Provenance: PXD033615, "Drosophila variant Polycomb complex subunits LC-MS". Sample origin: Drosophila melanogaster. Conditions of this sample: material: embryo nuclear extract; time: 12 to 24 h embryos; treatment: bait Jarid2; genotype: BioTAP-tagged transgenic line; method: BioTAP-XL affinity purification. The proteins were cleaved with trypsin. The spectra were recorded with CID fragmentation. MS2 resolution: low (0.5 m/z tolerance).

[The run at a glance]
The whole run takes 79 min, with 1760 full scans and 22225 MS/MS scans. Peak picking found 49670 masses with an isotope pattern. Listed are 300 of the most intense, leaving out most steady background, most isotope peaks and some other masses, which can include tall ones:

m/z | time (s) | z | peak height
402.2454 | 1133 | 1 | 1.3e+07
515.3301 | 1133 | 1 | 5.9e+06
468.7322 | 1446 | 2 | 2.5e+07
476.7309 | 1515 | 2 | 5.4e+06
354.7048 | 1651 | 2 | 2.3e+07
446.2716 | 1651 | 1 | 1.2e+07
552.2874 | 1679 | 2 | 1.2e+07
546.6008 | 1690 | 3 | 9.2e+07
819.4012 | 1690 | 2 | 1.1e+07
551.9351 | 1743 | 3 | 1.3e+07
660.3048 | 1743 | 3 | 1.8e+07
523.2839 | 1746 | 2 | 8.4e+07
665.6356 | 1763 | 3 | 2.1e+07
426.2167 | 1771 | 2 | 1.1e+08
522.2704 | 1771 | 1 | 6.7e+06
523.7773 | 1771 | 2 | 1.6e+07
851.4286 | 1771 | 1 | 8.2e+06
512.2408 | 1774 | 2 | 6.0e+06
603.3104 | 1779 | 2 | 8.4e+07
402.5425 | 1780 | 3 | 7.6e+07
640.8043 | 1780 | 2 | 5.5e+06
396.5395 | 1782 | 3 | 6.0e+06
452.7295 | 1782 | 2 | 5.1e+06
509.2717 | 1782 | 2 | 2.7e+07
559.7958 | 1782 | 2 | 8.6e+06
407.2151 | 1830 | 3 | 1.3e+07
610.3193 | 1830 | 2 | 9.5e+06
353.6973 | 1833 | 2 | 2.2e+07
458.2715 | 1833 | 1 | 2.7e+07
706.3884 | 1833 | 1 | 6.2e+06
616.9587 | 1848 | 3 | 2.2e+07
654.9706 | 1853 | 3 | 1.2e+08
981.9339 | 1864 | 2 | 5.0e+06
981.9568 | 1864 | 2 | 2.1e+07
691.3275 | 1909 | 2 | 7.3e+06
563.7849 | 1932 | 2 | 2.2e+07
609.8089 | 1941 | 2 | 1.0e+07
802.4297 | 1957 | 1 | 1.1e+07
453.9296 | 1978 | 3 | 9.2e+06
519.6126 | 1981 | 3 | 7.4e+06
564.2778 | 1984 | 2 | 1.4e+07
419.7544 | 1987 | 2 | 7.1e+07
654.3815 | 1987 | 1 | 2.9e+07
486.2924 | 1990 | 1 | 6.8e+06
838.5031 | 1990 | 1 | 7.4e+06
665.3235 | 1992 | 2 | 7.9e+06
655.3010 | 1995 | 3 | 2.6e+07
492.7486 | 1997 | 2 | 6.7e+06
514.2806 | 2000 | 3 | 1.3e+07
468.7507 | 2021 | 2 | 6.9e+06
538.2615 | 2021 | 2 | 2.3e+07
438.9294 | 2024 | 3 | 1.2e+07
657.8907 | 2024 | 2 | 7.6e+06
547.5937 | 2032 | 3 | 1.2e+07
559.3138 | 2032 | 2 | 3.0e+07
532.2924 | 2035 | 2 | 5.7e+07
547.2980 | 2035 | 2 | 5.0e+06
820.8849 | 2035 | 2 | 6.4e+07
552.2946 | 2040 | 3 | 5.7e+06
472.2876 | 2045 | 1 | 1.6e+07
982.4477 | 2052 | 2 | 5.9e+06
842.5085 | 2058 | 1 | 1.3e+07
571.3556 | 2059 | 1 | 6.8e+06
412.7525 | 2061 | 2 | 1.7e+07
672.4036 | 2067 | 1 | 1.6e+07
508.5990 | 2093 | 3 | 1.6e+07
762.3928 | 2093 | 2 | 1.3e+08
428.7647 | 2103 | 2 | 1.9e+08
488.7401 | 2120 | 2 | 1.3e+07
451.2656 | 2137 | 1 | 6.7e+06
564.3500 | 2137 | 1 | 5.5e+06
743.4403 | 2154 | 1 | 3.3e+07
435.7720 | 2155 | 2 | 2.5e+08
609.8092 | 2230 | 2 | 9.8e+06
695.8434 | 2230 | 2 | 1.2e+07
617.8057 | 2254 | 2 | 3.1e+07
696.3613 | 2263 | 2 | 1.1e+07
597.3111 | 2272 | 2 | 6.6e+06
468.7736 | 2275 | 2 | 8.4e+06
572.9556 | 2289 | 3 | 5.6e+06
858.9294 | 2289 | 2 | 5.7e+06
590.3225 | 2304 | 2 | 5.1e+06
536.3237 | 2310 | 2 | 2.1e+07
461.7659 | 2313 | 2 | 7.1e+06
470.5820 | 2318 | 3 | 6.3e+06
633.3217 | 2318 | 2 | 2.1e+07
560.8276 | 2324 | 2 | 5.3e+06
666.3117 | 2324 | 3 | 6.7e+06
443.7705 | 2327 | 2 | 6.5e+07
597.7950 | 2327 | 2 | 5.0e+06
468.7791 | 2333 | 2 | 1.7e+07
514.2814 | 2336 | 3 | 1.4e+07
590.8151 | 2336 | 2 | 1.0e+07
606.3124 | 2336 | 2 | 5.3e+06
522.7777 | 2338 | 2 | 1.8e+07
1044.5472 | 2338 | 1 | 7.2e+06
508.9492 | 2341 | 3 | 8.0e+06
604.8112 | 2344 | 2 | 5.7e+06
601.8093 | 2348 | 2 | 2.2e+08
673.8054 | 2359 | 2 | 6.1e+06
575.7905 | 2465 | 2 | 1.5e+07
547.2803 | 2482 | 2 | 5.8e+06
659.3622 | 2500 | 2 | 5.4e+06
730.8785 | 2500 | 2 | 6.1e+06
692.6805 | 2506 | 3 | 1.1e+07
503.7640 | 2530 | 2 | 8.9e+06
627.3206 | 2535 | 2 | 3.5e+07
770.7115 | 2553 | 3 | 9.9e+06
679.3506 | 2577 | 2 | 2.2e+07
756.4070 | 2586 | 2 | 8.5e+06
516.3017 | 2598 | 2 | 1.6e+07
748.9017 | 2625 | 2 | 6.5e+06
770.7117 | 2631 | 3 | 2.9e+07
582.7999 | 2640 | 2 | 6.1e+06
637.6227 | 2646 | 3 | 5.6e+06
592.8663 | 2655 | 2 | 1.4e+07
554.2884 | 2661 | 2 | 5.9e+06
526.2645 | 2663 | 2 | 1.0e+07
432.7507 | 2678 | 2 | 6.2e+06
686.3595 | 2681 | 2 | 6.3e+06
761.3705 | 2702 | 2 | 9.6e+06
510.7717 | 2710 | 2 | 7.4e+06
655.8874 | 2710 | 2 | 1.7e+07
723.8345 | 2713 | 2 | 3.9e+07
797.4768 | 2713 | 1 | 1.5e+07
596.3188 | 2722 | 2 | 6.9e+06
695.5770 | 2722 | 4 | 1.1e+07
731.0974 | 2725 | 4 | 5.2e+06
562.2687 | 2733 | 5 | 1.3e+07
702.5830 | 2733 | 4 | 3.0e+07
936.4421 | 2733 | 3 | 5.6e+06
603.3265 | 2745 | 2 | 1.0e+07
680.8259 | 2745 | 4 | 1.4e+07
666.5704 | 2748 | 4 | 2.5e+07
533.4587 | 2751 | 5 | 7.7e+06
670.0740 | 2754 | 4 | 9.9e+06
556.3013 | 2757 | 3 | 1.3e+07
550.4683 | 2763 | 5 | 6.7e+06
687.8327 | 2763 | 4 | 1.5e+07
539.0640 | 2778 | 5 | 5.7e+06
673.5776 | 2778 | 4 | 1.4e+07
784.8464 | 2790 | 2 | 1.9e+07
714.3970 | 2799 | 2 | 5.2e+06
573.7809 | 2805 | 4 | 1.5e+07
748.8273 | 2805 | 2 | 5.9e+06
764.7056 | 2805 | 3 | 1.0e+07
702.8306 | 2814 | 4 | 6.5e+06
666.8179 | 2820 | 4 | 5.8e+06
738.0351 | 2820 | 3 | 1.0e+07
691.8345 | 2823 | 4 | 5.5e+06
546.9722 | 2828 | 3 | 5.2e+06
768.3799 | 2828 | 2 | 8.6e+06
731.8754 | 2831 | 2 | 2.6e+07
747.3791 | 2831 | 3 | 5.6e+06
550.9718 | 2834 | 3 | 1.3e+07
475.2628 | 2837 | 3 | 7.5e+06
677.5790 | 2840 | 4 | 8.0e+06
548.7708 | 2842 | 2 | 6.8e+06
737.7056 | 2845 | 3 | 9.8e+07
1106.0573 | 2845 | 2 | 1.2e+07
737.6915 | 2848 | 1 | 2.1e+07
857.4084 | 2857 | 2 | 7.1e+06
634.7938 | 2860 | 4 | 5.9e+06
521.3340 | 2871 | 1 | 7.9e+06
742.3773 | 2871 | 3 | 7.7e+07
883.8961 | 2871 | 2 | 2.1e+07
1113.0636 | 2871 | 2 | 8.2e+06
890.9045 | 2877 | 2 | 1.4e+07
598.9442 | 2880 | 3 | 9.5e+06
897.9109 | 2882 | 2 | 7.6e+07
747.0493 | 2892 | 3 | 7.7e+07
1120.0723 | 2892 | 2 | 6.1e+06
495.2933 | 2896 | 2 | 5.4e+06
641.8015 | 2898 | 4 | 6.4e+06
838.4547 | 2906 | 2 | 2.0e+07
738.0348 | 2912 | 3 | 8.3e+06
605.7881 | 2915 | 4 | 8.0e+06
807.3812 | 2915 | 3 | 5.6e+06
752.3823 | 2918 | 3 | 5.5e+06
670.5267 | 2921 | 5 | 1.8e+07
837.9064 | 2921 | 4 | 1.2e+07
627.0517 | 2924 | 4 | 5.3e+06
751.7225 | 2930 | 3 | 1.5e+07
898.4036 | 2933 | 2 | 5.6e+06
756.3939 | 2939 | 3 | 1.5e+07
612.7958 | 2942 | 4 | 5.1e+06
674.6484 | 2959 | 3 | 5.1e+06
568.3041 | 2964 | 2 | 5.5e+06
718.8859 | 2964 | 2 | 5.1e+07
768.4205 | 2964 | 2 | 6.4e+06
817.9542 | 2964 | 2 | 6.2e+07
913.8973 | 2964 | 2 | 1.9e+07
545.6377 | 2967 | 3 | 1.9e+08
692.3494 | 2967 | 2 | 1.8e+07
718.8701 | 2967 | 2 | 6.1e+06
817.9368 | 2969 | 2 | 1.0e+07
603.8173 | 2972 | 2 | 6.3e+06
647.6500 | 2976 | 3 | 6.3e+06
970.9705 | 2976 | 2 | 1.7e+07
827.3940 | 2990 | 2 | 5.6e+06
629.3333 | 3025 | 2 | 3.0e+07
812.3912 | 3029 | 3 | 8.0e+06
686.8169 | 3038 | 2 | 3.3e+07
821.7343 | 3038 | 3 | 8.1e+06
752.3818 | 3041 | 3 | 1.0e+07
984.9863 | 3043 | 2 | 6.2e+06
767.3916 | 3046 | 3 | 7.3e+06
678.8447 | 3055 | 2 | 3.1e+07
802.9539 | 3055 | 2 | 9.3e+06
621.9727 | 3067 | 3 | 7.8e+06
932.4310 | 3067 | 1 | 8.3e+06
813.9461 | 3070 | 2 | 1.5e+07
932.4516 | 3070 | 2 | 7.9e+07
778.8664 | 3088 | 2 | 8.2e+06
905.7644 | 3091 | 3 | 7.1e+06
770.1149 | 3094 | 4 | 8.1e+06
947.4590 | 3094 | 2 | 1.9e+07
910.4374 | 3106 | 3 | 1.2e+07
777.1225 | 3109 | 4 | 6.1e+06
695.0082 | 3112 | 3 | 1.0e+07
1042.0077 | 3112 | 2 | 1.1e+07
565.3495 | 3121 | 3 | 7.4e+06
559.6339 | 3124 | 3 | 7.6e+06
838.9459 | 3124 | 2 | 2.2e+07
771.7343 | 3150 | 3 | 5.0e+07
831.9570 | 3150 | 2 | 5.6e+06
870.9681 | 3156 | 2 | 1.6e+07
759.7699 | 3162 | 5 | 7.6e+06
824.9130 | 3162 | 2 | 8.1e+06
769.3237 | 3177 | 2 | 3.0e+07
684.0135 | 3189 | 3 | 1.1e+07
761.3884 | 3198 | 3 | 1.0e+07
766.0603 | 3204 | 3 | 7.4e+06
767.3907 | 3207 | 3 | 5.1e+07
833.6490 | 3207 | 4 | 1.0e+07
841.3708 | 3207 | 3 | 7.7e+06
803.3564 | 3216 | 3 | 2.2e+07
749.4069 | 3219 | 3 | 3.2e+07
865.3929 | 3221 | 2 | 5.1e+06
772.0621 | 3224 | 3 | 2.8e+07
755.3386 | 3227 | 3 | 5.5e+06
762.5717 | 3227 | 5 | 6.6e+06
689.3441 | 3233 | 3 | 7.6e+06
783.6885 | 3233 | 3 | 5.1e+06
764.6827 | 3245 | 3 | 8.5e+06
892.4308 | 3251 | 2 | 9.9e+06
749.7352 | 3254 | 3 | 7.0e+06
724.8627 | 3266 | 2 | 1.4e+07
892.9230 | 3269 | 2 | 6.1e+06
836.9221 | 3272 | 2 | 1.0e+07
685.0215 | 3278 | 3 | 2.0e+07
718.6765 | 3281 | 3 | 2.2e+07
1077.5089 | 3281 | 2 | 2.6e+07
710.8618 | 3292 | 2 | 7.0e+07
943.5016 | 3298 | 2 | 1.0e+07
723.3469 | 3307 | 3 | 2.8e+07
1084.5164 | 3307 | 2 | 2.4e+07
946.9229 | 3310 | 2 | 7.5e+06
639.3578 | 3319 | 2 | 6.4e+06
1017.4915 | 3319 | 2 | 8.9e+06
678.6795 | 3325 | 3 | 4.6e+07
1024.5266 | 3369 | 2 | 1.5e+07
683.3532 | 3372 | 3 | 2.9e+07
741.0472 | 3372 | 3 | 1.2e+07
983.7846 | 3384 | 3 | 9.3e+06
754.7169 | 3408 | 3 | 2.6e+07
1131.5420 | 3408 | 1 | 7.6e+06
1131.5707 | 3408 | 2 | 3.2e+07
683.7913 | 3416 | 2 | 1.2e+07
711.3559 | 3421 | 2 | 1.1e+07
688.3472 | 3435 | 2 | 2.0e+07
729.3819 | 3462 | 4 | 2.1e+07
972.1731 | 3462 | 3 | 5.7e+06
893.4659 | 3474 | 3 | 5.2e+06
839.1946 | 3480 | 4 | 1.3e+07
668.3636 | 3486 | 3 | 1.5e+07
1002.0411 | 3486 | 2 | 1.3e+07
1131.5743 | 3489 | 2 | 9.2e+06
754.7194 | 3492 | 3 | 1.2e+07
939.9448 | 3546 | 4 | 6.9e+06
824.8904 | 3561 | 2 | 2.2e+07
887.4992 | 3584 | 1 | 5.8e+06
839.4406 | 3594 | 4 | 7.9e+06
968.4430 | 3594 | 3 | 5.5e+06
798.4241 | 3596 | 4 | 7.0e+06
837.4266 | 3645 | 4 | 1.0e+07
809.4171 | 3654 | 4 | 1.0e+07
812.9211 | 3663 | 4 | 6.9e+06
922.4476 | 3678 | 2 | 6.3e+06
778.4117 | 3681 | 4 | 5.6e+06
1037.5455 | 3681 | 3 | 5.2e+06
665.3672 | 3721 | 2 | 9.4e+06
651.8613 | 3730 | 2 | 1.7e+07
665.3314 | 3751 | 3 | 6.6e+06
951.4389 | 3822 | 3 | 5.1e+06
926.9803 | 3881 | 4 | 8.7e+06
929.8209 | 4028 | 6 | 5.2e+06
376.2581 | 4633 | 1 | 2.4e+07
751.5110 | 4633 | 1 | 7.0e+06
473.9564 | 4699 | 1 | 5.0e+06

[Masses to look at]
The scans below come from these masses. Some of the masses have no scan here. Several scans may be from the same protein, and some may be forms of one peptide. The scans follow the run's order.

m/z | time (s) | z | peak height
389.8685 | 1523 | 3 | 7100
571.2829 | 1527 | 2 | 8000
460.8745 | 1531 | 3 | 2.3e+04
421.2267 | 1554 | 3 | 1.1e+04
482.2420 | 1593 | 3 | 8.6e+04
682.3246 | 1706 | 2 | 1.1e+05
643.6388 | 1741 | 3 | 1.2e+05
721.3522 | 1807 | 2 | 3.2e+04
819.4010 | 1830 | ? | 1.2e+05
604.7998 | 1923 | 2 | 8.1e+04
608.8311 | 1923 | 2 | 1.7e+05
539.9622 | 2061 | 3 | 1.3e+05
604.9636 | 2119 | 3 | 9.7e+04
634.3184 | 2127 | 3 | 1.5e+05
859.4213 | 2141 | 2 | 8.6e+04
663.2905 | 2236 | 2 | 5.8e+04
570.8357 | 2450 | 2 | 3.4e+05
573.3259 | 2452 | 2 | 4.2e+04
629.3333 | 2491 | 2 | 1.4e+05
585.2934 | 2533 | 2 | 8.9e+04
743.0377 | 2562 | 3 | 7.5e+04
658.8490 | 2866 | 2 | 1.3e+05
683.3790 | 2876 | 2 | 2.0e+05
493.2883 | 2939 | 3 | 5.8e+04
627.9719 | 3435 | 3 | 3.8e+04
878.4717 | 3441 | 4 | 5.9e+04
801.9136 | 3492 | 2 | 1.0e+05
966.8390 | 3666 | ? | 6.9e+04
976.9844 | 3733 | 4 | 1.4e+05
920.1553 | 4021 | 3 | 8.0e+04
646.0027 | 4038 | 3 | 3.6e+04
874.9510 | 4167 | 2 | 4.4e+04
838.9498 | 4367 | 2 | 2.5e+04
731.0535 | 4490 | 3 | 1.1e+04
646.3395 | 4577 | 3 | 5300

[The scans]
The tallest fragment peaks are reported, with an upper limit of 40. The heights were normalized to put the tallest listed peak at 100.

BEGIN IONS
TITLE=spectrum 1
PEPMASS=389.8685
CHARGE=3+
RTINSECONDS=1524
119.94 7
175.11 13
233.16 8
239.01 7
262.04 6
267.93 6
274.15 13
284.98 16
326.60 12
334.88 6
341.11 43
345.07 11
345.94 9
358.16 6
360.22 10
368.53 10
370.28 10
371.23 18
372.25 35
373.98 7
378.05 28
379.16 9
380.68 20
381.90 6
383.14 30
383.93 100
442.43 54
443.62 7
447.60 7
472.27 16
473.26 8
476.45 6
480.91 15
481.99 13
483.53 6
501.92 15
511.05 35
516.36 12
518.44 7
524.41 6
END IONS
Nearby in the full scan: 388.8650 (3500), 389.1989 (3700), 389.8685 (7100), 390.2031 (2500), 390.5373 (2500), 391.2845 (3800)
Peaks accounted for:
y1	175.11
y2	274.15
b2	284.98
b5^2	326.60
y8^3	341.11
a3	358.16
y3-NH3	370.28
precursor-H2O^3	383.93
y7^2	442.43
b7^2	447.60
y8^2	511.05
y4	516.36
Hits:
  FHTHEEIVR [0.80]
Source protein: Isoform 62.3 of Modifier of mdg4 (mod(mdg4), Q86B87-4) (or a close relative), if the peptide is right

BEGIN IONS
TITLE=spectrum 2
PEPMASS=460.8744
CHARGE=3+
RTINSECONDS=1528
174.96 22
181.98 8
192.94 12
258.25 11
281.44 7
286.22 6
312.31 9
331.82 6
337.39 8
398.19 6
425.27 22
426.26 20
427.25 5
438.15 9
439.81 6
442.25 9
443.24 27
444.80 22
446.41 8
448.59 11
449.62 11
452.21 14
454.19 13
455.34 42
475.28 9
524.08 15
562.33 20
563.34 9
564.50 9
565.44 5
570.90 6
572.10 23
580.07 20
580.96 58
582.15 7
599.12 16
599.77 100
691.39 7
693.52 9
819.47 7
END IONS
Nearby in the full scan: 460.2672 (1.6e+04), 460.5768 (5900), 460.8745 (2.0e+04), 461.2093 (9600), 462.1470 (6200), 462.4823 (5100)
Peaks accounted for:
y1	174.96
y2	312.31
y10^3	442.25
b8-H2O^2	444.80
y7-H2O^2	446.41
y3	475.28
y8^2	524.08
y4	562.33
y4 isotope	563.34
y9^2	580.96
y5	691.39
b7	819.47
Hits:
  GYNHFAESYHR [0.99]
Source protein: Jing interacting gene regulatory 1, isoform A (jigr1, Q9VBP5)

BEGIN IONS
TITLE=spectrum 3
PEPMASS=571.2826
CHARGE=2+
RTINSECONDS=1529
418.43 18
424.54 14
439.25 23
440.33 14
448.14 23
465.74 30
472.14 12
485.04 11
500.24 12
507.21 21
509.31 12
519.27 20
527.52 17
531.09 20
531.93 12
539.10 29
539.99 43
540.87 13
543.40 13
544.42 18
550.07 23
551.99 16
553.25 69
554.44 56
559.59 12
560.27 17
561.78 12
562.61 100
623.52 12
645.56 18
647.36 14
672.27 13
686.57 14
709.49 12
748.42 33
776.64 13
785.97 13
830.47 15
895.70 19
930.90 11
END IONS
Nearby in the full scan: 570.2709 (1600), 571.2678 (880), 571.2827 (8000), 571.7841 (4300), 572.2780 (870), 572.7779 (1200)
Peaks accounted for: no assignments
Hits: no reliable match

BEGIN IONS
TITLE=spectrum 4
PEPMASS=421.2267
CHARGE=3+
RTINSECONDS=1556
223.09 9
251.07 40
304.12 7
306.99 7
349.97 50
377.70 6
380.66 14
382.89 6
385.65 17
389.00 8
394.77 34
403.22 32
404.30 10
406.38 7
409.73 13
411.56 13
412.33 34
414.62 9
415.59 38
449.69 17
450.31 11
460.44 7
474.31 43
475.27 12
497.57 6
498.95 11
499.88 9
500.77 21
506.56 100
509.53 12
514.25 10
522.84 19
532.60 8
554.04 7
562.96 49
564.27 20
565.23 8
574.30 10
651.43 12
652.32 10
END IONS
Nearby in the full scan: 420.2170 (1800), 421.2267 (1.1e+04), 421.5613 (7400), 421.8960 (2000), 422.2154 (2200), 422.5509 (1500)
Peaks accounted for:
a2	223.09
b2	251.07
y2	304.12
y6^2	349.97
b7-H2O^2	385.65
b7^2	394.77
y3	403.22
y3 isotope	404.30
precursor-H2O^3	415.59
y8^2	449.69
y4	474.31
y4 isotope	475.27
y9^2	506.56
y10^2	562.96
b5	564.27
b5 isotope	565.23
b6	651.43
Hits:
  HLLAESHAVER [0.99]
Source protein: Zinc finger protein 2 (zfh2, P28167)

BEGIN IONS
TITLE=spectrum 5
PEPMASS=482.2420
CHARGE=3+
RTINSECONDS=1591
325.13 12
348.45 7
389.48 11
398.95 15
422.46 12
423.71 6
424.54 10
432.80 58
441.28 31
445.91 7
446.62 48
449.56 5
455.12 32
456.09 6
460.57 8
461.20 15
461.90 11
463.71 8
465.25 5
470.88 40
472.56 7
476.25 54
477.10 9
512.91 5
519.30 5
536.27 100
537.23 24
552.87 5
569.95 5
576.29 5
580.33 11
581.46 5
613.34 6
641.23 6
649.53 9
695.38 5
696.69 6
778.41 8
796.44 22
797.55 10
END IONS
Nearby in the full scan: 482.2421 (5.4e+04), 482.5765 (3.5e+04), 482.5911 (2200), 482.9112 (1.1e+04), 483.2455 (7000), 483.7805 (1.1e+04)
Peaks accounted for:
y5^2	325.13
b6^2	348.45
b7^2	398.95
b8^2	455.12
precursor-H2O^3	476.25
y4-NH3	519.30
y4	536.27
y4 isotope	537.23
b10^2	576.29
b5	580.33
b5 isotope	581.46
y5	649.53
b6	695.38
b7-H2O	778.41
b7	796.44
b7 isotope	797.55
Hits:
  IHETVDTINQM[Oxidation]K [0.99]
Source protein: Brahma-associated protein of 60 kDa (Bap60, Q9VYG2)

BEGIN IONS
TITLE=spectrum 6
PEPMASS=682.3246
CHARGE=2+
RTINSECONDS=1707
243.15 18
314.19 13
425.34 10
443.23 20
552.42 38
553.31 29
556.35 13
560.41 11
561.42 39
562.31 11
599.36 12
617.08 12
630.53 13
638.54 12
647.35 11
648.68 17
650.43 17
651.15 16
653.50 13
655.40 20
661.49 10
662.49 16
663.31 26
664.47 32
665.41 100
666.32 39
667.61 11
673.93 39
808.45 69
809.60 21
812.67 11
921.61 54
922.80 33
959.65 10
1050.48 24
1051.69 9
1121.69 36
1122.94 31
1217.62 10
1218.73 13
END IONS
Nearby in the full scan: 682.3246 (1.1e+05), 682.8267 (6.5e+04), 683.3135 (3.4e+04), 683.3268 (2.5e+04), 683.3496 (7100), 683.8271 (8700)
Peaks accounted for:
b2	243.15
b3	314.19
b4-H2O	425.34
b4	443.23
y4	552.42
b5	556.35
y9^2	561.42
y5-NH3	663.31
y6	808.45
y6 isotope	809.60
y7	921.61
y7 isotope	922.80
b8	959.65
y8	1050.48
y9	1121.69
b10	1217.62
Hits:
  LEAELQQM[Oxidation]EEK [0.99]
Source protein: Brahma-associated protein 111kD (Bap111, Q9BIW6)

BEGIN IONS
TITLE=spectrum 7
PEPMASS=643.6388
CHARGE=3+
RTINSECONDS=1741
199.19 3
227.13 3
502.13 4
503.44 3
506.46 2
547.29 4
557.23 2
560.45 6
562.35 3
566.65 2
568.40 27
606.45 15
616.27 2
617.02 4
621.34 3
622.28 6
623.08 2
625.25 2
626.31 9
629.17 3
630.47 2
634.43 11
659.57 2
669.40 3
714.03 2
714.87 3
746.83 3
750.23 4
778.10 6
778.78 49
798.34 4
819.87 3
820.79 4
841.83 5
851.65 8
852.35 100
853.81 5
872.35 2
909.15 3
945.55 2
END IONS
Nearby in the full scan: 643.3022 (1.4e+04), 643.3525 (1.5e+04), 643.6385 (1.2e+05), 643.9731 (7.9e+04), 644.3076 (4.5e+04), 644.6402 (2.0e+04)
Peaks accounted for:
a2	199.19
b2	227.13
y15^3	568.40
b6	630.47
y5	669.40
y14^2	778.78
y6	798.34
y15^2	852.35
y7	945.55
Hits:
  LLM[Oxidation]GAKPEAGM[Oxidation]EYEETK [0.90]
Source protein: Zinc finger 30C (zf30C, O44122)

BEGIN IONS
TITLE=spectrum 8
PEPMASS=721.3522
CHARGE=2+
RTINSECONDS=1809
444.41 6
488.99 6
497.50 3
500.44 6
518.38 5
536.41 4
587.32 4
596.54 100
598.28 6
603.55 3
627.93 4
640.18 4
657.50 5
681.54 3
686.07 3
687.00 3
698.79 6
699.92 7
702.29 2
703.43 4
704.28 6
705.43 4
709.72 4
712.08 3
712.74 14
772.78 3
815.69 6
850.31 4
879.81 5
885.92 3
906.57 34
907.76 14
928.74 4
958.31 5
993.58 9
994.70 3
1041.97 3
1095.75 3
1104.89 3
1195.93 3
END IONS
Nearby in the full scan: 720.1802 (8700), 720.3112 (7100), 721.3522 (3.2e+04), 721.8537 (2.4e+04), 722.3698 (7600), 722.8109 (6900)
Peaks accounted for:
y4	444.41
y9^2	497.50
b5-H2O	518.38
b5	536.41
y11^2	596.54
precursor-H2O^2	712.74
y8	906.57
y8 isotope	907.76
y9	993.58
y9 isotope	994.70
b10	1095.75
Hits:
  YSPTSPTYTPTAR [0.70]
Source protein: DNA-directed RNA polymerase II subunit RPB1 (Polr2A, P04052), if the peptide is right

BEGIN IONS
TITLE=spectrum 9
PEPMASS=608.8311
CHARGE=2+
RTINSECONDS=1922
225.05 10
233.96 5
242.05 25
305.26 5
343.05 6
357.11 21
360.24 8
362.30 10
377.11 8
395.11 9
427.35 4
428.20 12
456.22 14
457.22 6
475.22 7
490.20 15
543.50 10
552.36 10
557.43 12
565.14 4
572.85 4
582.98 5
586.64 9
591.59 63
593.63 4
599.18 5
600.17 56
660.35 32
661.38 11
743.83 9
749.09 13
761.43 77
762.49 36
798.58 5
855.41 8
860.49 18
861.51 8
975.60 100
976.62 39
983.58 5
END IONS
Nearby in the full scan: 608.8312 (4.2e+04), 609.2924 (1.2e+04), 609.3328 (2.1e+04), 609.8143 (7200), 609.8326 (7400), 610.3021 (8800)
Peaks accounted for:
b2-NH3	225.05
y2	233.96
b2	242.05
y3	305.26
b3	357.11
y4	362.30
a4	428.20
b4	456.22
y5	475.22
y11-H2O^2	543.50
y11^2	552.36
b5	557.43
precursor-H2O^2	600.17
y7	660.35
y7 isotope	661.38
y8	761.43
y8 isotope	762.49
b8	855.41
y9	860.49
y9 isotope	861.51
y10	975.60
y10 isotope	976.62
b10	983.58
Hits:
  LQDVTGQLGASK [0.99]
Source protein: Homeotic protein female sterile (fs(1)h, P13709)

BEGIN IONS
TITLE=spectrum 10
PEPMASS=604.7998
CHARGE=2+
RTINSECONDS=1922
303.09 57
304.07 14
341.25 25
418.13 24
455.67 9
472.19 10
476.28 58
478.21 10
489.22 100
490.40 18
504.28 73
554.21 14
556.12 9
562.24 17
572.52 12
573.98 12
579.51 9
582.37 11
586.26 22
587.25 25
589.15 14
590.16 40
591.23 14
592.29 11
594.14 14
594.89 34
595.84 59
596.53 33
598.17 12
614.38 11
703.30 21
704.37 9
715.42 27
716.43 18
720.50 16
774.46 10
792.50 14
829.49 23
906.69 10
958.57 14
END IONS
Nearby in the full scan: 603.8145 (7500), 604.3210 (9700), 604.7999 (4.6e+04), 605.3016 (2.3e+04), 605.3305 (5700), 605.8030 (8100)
Peaks accounted for:
y2	303.09
y3	418.13
y4-NH3	472.19
b4-H2O	476.28
y4	489.22
y4 isotope	490.40
b5-H2O	589.15
precursor-H2O^2	595.84
b6-NH3	703.30
b6-NH3 isotope	704.37
y6	715.42
b6	720.50
b7-NH3	774.46
y7	829.49
y8	958.57
Hits:
  YSENLIADQR [0.99]
Source protein: MAU2 chromatid cohesion factor homolog (Mau2, Q9VFC0)

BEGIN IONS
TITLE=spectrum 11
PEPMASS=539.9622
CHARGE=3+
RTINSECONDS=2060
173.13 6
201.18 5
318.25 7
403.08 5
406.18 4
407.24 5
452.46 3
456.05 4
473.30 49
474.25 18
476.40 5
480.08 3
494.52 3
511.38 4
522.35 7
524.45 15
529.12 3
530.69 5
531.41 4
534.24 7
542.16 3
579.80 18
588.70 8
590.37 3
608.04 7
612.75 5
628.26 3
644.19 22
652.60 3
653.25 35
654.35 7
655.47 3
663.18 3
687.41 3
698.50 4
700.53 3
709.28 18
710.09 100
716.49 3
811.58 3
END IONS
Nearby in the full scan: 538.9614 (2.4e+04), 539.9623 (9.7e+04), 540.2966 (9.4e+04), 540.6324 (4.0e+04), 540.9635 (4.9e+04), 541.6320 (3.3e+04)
Peaks accounted for:
a2	173.13
b2	201.18
y12^3	473.30
y9^2	524.45
y10-NH3^2 or y10-H2O^2	579.80
y10^2	588.70
y11-H2O^2 or y11-NH3^2	644.19
y11^2	653.25
y6	698.50
y12^2	709.28
y7	811.58
Hits:
  SLIEQHVISHAVER [0.99]
Source protein: Lethal (3) neo38, isoform L (l(3)neo38, A0A0B4KGA3)

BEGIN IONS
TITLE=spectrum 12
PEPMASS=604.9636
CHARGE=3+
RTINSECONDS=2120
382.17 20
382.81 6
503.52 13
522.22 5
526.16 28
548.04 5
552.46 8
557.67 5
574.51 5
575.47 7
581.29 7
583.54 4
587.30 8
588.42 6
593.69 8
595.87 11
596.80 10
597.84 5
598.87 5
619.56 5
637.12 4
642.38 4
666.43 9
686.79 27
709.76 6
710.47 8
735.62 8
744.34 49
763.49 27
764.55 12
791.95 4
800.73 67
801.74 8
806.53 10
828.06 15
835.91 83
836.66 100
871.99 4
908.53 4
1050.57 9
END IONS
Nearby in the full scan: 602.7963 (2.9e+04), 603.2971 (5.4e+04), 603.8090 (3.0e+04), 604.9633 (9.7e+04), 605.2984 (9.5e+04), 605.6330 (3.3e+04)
Peaks accounted for:
y7^2	382.17
y5	503.52
b10^2	526.16
b11^2	574.51
y11^2	637.12
y6	666.43
y12^2	686.79
y13^2	744.34
y7	763.49
y7 isotope	764.55
y14^2	800.73
y15^2	835.91
b10	1050.57
Hits:
  AAALDVHENEPYN[Deamidated]GALK [0.90]
Source protein: a variant or close relative of C-terminal-binding protein (CtBP, O46036)

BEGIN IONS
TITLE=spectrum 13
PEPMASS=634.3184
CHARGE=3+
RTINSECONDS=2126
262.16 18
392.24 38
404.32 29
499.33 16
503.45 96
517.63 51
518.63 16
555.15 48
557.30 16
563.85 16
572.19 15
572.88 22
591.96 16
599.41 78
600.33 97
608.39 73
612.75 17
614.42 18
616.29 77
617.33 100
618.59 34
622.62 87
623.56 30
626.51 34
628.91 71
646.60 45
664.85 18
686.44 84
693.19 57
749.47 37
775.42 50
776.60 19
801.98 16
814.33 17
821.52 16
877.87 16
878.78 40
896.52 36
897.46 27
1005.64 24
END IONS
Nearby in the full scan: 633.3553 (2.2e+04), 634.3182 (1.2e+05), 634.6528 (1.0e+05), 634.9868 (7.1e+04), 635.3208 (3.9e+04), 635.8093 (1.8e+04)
Peaks accounted for:
b7^2	392.24
y3	404.32
b9^2 or y4-H2O	499.33
y8^2	503.45
y4	517.63
y4 isotope	518.63
b5	557.30
b10^2	563.85
y10^2	608.39
y5	646.60
b6	686.44
b12^2	693.19
b13^2	749.47
y6	775.42
y6 isotope	776.60
y14-H2O^2	821.52
b15^2 or y15-H2O^2	877.87
b8	896.52
y8	1005.64
Hits:
  KIDEAEPLTEEEIQEK [0.99]
Source protein: Chromatin-remodeling complex ATPase chain Iswi (Iswi, Q24368)

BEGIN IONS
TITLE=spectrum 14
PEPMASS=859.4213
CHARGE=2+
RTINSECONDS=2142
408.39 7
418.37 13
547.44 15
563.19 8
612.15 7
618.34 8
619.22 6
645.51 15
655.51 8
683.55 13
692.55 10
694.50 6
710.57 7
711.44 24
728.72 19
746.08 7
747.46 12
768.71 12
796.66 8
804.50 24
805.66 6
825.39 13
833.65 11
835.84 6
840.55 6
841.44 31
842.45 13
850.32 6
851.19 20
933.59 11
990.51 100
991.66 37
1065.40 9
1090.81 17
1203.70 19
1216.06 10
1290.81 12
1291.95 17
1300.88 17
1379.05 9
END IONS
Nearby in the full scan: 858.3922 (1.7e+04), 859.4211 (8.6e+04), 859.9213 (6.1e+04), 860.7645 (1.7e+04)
Peaks accounted for:
y4	418.37
y5	547.44
y6	618.34
b7-H2O	710.57
b7-NH3	711.44
b7	728.72
y15^2	746.08
y7	747.46
y8	804.50
y8 isotope	805.66
y9	933.59
y10	990.51
y10 isotope	991.66
y12	1203.70
y13	1290.81
Hits:
  LNLSSNVGEGEAEGSVR [0.99]
Source protein: Protein tramtrack, beta isoform (ttk, P17789)

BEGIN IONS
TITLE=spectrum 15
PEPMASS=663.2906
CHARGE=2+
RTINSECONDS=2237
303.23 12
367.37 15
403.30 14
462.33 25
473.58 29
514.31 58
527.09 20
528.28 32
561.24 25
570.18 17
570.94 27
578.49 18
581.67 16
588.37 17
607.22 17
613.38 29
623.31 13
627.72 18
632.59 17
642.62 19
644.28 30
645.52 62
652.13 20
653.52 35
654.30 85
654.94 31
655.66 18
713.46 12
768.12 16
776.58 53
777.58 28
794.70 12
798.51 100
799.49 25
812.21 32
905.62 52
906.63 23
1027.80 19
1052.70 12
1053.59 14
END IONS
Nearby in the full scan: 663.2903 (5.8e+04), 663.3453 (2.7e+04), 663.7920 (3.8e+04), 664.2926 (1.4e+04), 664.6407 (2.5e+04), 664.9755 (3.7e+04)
Peaks accounted for:
y3	367.37
b4-H2O	403.30
y4	514.31
y8^2	527.09
y5	613.38
precursor-H2O^2	654.30
b6	713.46
y6	776.58
y6 isotope	777.58
b7	812.21
y7	905.62
y7 isotope	906.63
y8	1052.70
Hits:
  ADSFEYVM[Oxidation]YGK [0.99]
Source protein: DNA-directed RNA polymerases I, II, and III subunit RPABC3 (Polr2H, Q9VNZ3)

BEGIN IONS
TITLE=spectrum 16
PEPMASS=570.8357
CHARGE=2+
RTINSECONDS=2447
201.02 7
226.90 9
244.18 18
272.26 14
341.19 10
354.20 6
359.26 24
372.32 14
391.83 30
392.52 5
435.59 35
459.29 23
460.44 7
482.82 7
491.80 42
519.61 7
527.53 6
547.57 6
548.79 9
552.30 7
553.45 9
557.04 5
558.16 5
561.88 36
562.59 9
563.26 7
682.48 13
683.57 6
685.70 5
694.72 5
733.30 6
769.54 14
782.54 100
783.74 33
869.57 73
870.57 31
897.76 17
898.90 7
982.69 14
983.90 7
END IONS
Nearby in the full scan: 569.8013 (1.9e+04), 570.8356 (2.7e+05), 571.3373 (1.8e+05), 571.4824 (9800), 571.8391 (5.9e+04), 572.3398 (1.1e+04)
Peaks accounted for:
y2 or a3	244.18
b3	272.26
b4-H2O	341.19
y3-H2O	354.20
b4	359.26
y3	372.32
y7^2	391.83
y8^2	435.59
y4	459.29
y4 isotope	460.44
y9-H2O^2	482.82
y9^2	491.80
y10^2	527.53
precursor-H2O^2	561.88
b7	682.48
b7 isotope	683.57
b8	769.54
y7	782.54
y8	869.57
y8 isotope	870.57
b9	897.76
b9 isotope	898.90
y9	982.69
Hits:
  SAISPILSQPK [0.99]
Source protein: Zinc finger protein jing (jing, Q7KHG2)

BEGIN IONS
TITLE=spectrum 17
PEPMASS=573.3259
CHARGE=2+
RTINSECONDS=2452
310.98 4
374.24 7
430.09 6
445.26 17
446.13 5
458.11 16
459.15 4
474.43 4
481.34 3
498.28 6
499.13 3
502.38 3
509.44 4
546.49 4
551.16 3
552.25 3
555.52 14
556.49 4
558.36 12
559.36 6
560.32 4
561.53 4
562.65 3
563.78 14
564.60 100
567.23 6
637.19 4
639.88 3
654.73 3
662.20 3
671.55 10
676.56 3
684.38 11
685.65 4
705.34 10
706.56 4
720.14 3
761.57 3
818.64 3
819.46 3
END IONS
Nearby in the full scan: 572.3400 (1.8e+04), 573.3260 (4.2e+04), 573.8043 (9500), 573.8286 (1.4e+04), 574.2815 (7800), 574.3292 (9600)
Peaks accounted for:
y3	374.24
y4	445.26
y4 isotope	446.13
b4-NH3	458.11
b4-NH3 isotope	459.15
y5	558.36
y5 isotope	559.36
precursor-H2O^2	564.60
y6	671.55
b6-NH3	684.38
y7	818.64
Hits:
  QQAFLIAAQR [0.99]
Source protein: Protein tramtrack, beta isoform (ttk, P17789)

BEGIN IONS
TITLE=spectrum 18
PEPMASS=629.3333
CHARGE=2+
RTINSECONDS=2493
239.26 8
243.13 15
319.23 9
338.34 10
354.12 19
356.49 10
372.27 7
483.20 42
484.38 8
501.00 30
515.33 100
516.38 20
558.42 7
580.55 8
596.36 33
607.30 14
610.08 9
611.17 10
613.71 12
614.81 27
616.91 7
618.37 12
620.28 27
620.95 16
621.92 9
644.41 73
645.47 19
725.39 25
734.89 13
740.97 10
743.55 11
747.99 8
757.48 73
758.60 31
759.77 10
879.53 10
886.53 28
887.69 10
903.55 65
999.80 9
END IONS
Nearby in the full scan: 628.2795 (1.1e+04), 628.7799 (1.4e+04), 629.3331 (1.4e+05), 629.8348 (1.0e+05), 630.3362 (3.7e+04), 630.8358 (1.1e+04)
Peaks accounted for:
y3	319.23
b3-H2O	354.12
b3	372.27
b4-H2O	483.20
b4-H2O isotope	484.38
y5	515.33
y5 isotope	516.38
b5-H2O	596.36
precursor-H2O^2	620.28
y6	644.41
y6 isotope	645.47
b6-H2O	725.39
y7	757.48
y7 isotope	758.60
y8	886.53
y8 isotope	887.69
Hits:
  EELELEPVTAK [0.99]
Source protein: Homeotic protein female sterile (fs(1)h, P13709)

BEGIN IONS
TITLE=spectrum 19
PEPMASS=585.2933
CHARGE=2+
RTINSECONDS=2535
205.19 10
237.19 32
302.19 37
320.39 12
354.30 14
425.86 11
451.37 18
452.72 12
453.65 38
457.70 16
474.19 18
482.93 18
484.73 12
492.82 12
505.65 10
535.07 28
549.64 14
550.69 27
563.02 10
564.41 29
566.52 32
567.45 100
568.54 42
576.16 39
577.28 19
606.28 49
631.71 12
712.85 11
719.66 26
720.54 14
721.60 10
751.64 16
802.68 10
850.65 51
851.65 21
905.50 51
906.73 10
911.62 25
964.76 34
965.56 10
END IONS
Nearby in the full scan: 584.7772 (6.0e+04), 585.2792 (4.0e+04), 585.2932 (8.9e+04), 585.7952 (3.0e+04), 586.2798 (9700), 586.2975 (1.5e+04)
Peaks accounted for:
a2	237.19
b3	451.37
y7^2	453.65
y8^2 or y4	535.07
b4	564.41
precursor-H2O^2	576.16
y5	606.28
y6	719.66
y6 isotope	720.54
y7	905.50
Hits:
  TYWLANM[Oxidation]VR [0.98]
Source protein: C-terminal-binding protein (CtBP, O46036)

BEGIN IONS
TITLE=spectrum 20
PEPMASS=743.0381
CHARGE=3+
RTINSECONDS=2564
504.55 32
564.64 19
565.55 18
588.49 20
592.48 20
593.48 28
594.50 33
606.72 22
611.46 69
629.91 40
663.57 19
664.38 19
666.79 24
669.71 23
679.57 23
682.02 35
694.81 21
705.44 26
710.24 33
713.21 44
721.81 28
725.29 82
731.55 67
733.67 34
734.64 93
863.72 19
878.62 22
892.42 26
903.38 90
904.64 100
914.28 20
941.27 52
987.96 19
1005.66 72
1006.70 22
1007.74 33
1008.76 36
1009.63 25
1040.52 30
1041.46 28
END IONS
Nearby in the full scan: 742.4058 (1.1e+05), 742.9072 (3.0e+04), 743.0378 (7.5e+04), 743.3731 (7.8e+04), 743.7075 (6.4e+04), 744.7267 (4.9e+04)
Peaks accounted for:
b12^2	606.72
b6	611.46
b15^2	721.81
y19^2	892.42
y20^2	941.27
y21^2	1005.66
b22^2	1040.52
Hits:
  SEEPPAAASESRAASGVTPGQVK isolated at M+1 [0.40]
Source protein: LD25668p (east-RB, D0Z755), if the peptide is right

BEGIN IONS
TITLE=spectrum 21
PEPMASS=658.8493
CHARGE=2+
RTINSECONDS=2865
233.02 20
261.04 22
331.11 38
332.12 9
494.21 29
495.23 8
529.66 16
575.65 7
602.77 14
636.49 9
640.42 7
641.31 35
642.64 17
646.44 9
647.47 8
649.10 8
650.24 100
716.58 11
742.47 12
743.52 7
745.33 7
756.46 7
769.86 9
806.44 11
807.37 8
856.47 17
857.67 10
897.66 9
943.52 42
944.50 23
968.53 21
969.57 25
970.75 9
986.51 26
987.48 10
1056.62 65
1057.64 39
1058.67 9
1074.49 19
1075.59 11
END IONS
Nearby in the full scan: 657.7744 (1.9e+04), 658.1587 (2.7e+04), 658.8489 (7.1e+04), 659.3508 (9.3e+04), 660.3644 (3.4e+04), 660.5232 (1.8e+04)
Peaks accounted for:
a2	233.02
b2	261.04
y3	331.11
y4	494.21
y4 isotope	495.23
y5	641.31
precursor-H2O^2	650.24
y6	742.47
y6 isotope	743.52
b7-NH3	806.44
y7	856.47
y7 isotope	857.67
y8	943.52
y8 isotope	944.50
b8-H2O	968.53
b8-NH3	969.57
b8-NH3 isotope	970.75
b8	986.51
b8 isotope	987.48
y9	1056.62
y9 isotope	1057.64
Hits:
  IFISNTFYPSK [0.99]
Source protein: Brahma-associated protein of 60 kDa (Bap60, Q9VYG2)

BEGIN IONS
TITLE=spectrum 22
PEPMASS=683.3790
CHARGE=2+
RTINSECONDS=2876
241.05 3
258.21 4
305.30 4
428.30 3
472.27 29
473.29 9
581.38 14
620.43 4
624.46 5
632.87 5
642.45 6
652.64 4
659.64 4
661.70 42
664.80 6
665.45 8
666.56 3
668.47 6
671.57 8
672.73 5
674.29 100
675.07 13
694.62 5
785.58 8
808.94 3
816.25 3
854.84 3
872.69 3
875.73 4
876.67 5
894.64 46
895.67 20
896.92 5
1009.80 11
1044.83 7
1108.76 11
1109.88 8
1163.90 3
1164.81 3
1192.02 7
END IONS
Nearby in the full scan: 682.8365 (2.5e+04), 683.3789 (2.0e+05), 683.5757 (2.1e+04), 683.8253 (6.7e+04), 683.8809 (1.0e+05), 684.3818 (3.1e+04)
Peaks accounted for:
b2	258.21
y2-NH3	305.30
b4	472.27
b4 isotope	473.29
y5	581.38
precursor-H2O^2	674.29
y6	694.62
b7	785.58
b8-H2O	854.84
b8	872.69
y8-H2O	876.67
y8	894.64
y8 isotope	895.67
y9	1009.80
b10	1044.83
y10	1108.76
y10 isotope	1109.88
a11	1163.90
b11	1192.02
Hits:
  TRVDSLLSTAFR [0.99]
Source protein: Zinc finger protein jing (jing, Q7KHG2)

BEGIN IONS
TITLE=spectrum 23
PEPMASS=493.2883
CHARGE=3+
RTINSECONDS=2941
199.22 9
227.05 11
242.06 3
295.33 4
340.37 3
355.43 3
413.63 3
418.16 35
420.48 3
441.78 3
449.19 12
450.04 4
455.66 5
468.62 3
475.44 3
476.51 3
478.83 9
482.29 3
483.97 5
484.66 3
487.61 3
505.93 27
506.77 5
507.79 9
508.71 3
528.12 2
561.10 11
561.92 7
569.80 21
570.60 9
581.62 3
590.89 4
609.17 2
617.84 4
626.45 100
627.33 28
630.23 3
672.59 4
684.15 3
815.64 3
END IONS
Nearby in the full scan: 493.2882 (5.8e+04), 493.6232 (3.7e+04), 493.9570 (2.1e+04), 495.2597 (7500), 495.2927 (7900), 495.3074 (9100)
Peaks accounted for:
a2	199.22
b2	227.05
b3	340.37
y7^2	413.63
y11^3	418.16
y8^2	449.19
y9^2	505.93
y10-H2O^2 or y10-NH3^2	561.10
y10^2	569.80
y11^2	626.45
Hits:
  LLLQLAQIHASDR [0.85]
Source protein: MAU2 chromatid cohesion factor homolog (Mau2, Q9VFC0)

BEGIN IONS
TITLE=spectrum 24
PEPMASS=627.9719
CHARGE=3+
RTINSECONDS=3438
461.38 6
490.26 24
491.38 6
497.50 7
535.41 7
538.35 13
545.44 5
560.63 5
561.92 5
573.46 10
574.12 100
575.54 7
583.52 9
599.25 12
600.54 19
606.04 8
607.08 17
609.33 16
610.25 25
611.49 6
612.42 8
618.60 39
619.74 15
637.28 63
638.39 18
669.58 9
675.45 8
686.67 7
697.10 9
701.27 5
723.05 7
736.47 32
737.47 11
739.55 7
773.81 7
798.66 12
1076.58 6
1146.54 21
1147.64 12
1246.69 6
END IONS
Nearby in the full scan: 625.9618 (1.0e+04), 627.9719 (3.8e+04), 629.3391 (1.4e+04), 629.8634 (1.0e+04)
Peaks accounted for:
y7^2	461.38
y3	490.26
y3 isotope	491.38
b9^2 or b5-H2O	538.35
b10^2	574.12
y9^2	607.08
y4	637.28
y4 isotope	638.39
b6	669.58
b12^2	697.10
y5	736.47
y5 isotope	737.47
b7	798.66
b10	1146.54
b10 isotope	1147.64
Hits:
  TPEEVIEYNAVFWER [0.90]
Source protein: Chromatin-remodeling complex ATPase chain Iswi (Iswi, Q24368)

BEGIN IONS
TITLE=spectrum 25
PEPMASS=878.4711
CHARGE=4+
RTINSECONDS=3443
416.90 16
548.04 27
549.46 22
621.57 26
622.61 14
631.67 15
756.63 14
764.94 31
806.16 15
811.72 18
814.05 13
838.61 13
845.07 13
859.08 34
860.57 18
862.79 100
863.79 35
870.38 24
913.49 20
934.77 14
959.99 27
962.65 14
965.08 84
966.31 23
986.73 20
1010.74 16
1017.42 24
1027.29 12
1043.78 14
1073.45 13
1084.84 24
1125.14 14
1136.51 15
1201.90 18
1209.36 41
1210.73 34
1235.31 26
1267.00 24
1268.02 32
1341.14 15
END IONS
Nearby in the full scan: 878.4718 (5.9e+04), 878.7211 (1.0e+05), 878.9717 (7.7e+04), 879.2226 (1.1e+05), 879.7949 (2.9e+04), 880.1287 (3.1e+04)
Peaks accounted for: no assignments
Hits: unidentified

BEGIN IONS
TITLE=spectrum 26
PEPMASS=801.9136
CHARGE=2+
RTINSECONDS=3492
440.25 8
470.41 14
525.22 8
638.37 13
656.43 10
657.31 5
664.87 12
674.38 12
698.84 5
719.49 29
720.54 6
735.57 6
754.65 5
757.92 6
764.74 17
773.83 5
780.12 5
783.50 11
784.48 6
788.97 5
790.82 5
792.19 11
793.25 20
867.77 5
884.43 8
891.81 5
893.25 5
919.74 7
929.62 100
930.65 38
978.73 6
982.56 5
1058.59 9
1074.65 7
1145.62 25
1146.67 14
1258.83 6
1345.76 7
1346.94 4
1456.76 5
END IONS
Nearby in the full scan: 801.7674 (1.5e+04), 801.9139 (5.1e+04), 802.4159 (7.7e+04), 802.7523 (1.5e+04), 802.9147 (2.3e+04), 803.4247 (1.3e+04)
Peaks accounted for:
b4-H2O	440.25
b6-H2O	656.43
b6	674.38
y6	719.49
y6 isotope	720.54
precursor-H2O^2	793.25
b8	884.43
y8	929.62
y8 isotope	930.65
y9	1058.59
y10	1145.62
y10 isotope	1146.67
y11	1258.83
y12	1345.76
y12 isotope	1346.94
b13	1456.76
Hits:
  AWSISEPLPNFDVK [0.99]
Source protein: MAU2 chromatid cohesion factor homolog (Mau2, Q9VFC0)

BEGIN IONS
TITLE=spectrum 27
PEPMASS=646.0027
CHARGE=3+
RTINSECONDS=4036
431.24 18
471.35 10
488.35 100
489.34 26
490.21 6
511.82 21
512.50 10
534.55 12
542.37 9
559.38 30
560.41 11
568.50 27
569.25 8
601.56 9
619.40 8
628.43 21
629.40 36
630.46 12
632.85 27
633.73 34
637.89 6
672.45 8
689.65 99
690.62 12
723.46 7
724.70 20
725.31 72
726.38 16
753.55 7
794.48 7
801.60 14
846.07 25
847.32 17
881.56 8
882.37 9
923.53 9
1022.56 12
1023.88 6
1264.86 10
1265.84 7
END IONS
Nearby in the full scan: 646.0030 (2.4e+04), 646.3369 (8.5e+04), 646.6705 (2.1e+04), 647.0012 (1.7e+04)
Peaks accounted for:
y4	431.24
y5-NH3	471.35
y5	488.35
y5 isotope	489.34
b9^2	511.82
y6-NH3	542.37
y6	559.38
y6 isotope	560.41
b10^2	568.50
b11^2	632.85
y7	672.45
b12^2	689.65
b6	723.46
b13^2	725.31
b14^2	753.55
b7	794.48
y8 or b15-H2O^2	801.60
b17^2	881.56
b8	923.53
b9	1022.56
Hits:
  VM[Oxidation]EYLAAEVLELAGNAAR [0.99]
Source protein: Histone H2A (His2A, P84051)

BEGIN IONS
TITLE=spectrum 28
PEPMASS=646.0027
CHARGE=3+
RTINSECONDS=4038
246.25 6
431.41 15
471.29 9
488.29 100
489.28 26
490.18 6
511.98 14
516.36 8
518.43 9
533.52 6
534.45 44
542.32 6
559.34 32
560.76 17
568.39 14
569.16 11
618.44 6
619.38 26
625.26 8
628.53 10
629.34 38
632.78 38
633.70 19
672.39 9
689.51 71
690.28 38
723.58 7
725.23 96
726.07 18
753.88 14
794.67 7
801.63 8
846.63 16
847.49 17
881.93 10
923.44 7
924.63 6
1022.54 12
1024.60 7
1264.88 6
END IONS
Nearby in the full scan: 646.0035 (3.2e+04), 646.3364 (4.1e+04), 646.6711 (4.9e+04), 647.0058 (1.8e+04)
Same precursor as scan 27 and at about the same time. The peaks in common include that scan's b12^2, b13^2, b14^2, b17^2, y4, y5, y6 and y7.
Peaks accounted for:
y2	246.25
y4	431.41
y5-NH3	471.29
y5	488.29
y5 isotope	489.28
b9^2	511.98
y6-NH3	542.32
y6	559.34
b10^2	568.39
b11^2	632.78
y7	672.39
b12^2	689.51
b13^2	725.23
b14^2	753.88
b17^2	881.93
b8	923.44
b9	1022.54
Hits:
  VM[Oxidation]EYLAAEVLELAGNAAR [0.99]
Source protein: Histone H2A (His2A, P84051)

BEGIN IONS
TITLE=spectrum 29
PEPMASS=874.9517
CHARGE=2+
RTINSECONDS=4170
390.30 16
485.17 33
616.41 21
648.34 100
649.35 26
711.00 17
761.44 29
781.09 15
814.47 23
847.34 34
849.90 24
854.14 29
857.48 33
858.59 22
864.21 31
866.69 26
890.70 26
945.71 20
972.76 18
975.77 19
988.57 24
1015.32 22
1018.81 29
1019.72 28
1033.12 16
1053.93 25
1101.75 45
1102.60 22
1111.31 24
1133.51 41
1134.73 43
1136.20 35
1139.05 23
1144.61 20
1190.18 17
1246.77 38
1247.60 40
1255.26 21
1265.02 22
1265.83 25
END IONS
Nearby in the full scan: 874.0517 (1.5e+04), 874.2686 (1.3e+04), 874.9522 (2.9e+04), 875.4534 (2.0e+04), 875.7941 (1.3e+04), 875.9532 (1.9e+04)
Peaks accounted for:
b3	390.30
y3	485.17
b5	616.41
y4	648.34
y4 isotope	649.35
y5	761.44
y6	890.70
b8	988.57
y7	1018.81
b9	1101.75
b9 isotope	1102.60
y8	1133.51
y9	1246.77
Hits:
  LFELLDQEIYYFR [0.99]
Source protein: Chromatin-remodeling complex ATPase chain Iswi (Iswi, Q24368)

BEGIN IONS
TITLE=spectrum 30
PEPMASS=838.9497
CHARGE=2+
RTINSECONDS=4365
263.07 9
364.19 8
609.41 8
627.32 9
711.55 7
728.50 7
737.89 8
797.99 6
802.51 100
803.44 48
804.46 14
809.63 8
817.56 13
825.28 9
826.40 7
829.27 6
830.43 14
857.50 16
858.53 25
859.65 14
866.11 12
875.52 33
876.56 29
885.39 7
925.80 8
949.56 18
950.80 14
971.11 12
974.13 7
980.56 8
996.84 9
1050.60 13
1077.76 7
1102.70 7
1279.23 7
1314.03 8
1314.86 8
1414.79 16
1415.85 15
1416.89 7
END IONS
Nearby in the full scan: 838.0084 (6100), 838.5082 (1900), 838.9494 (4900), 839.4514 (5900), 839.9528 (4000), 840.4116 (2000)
Peaks accounted for:
y2	263.07
y3	364.19
b6-H2O	609.41
b6	627.32
b7-NH3	711.55
b7	728.50
y7	802.51
y7 isotope	803.44
b8-H2O	857.50
b8-NH3	858.53
b8-NH3 isotope	859.65
b8	875.52
y8	949.56
y9	1050.60
b13	1414.79
b13 isotope	1415.85
Hits:
  SIAQNLTFPELVTPF [0.90]
Source protein: DNA-directed RNA polymerase II subunit RPB1 (Polr2A, P04052)

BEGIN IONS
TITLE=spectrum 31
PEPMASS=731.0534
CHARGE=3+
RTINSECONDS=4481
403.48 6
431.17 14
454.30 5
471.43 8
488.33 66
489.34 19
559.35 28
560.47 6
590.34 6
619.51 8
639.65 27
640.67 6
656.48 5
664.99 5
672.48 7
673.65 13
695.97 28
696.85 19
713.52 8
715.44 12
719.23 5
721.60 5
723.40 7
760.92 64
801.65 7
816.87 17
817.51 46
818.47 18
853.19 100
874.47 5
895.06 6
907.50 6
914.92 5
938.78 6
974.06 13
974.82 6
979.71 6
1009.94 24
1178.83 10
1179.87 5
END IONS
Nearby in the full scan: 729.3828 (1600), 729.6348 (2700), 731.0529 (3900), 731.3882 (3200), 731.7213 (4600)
Compared with scan 27, this peptide measures about 255.15 Da heavier. Recurring here: that scan's y4, y5, y6 and y7. Moved by the same mass, divided by the ion's charge: scan 27's b8 to 1178.83 (b11 here), b9^2 to 639.65 (b12^2 here), b10^2 to 695.97 (b13^2 here), b12^2 to 816.87 (b15^2 here).
Peaks accounted for:
y4	431.17
y5	488.33
y5 isotope	489.34
y6	559.35
y6 isotope	560.47
b12^2	639.65
y7	672.48
b13^2	695.97
y8	801.65
b15^2	816.87
b8	907.50
b11	1178.83
b11 isotope	1179.87
Hits:
  LAAVM[Oxidation]EYLAAEVLELAGNAAR [0.90]
Source protein: Histone H2A (His2A, P84051)

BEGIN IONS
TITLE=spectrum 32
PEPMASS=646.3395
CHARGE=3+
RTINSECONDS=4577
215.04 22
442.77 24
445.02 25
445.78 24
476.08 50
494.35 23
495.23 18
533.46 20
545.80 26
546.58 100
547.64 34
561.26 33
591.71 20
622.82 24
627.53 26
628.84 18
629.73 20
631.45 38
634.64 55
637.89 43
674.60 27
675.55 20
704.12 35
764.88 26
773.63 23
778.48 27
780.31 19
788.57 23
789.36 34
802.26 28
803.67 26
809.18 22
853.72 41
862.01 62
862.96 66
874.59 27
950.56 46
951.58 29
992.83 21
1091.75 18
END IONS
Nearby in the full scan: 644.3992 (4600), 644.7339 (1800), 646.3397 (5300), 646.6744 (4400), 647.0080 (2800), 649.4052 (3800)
Peaks accounted for:
y8^2	476.08
b9^2	494.35
y5	546.58
y5 isotope	547.64
b6-H2O	627.53
y6	674.60
b7	773.63
y14^2 or b14^2	788.57
y7	803.67
y15^2	862.01
b8	874.59
y8	950.56
y8 isotope	951.58
Hits:
  DVFGLLQTIFEQPSSQK [0.99]
Source protein: Telomere-associated protein RIF1 (Rif1, Q9XZ34)

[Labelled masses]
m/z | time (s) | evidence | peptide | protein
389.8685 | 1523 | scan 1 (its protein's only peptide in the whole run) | FHTHEEIVR (uncertain) | mod(mdg4) (or a close relative), if the peptide is right (rests on one peptide)
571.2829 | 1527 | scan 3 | no label | -
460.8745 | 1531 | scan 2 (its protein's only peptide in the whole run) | GYNHFAESYHR | jigr1 (rests on one peptide)
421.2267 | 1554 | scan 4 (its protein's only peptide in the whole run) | HLLAESHAVER | zfh2 (rests on one peptide)
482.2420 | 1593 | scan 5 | IHETVDTINQM[Oxidation]K | Bap60
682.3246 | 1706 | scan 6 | LEAELQQM[Oxidation]EEK | Bap111
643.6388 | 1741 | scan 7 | LLM[Oxidation]GAKPEAGM[Oxidation]EYEETK | zf30C
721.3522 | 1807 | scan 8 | YSPTSPTYTPTAR (uncertain) | Polr2A, if the peptide is right
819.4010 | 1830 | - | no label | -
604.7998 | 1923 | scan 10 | YSENLIADQR | Mau2
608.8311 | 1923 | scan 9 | LQDVTGQLGASK | fs(1)h
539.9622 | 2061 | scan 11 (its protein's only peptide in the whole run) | SLIEQHVISHAVER | l(3)neo38 (rests on one peptide)
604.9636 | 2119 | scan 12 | AAALDVHENEPYN[Deamidated]GALK | a variant or close relative of CtBP
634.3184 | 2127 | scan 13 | KIDEAEPLTEEEIQEK | Iswi
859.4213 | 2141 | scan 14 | LNLSSNVGEGEAEGSVR | ttk
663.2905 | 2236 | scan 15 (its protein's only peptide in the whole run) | ADSFEYVM[Oxidation]YGK | Polr2H (rests on one peptide)
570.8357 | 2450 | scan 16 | SAISPILSQPK | jing
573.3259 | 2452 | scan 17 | QQAFLIAAQR | ttk
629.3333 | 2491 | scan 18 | EELELEPVTAK | fs(1)h
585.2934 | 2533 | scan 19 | TYWLANM[Oxidation]VR | CtBP
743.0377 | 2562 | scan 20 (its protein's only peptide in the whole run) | SEEPPAAASESRAASGVTPGQVK isolated at M+1 (only a guess) | east-RB, if the peptide is right (rests on one peptide)
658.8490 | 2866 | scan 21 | IFISNTFYPSK | Bap60
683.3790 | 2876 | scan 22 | TRVDSLLSTAFR | jing
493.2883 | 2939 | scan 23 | LLLQLAQIHASDR | Mau2
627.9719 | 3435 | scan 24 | TPEEVIEYNAVFWER | Iswi
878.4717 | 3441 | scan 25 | no label | -
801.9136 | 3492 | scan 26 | AWSISEPLPNFDVK | Mau2
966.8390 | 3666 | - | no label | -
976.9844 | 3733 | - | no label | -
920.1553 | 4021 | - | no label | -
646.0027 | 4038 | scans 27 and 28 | VM[Oxidation]EYLAAEVLELAGNAAR | His2A
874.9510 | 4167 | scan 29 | LFELLDQEIYYFR | Iswi
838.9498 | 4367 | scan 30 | SIAQNLTFPELVTPF | Polr2A
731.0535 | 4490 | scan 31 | LAAVM[Oxidation]EYLAAEVLELAGNAAR | His2A
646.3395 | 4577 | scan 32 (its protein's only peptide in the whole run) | DVFGLLQTIFEQPSSQK | Rif1 (rests on one peptide)

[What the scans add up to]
- Scans 5 and 21: 2 peptides of Brahma-associated protein of 60 kDa (Bap60, Q9VYG2). These scans cover residues 186-196 and 424-435 of its 515 residues.
- Scans 9 and 18: 2 peptides of Homeotic protein female sterile (fs(1)h, P13709). These scans cover residues 143-153 and 1045-1056 of its 2038 residues.
- Scans 10, 23 and 26: 3 peptides of MAU2 chromatid cohesion factor homolog (Mau2, Q9VFC0). These scans cover residues 83-96, 138-150 and 562-571 of its 632 residues.
- Scans 12 and 19: 2 peptides of C-terminal-binding protein (CtBP, O46036) or of its close relatives.
- Scans 13, 24 and 29: 3 peptides of Chromatin-remodeling complex ATPase chain Iswi (Iswi, Q24368). These scans cover residues 735-747, 774-789 and 831-845 of its 1027 residues.
- Scans 14 and 17: 2 peptides of Protein tramtrack, beta isoform (ttk, P17789). These scans cover residues 345-354 and 481-497 of its 643 residues.
- Scans 16 and 22: 2 peptides of Zinc finger protein jing (jing, Q7KHG2). These scans cover residues 1118-1128 and 1368-1379 of its 1486 residues.
- Scans 27, 28 and 31: 2 peptides of Histone H2A (His2A, P84051). These scans cover residues 51-71 of its 124 residues.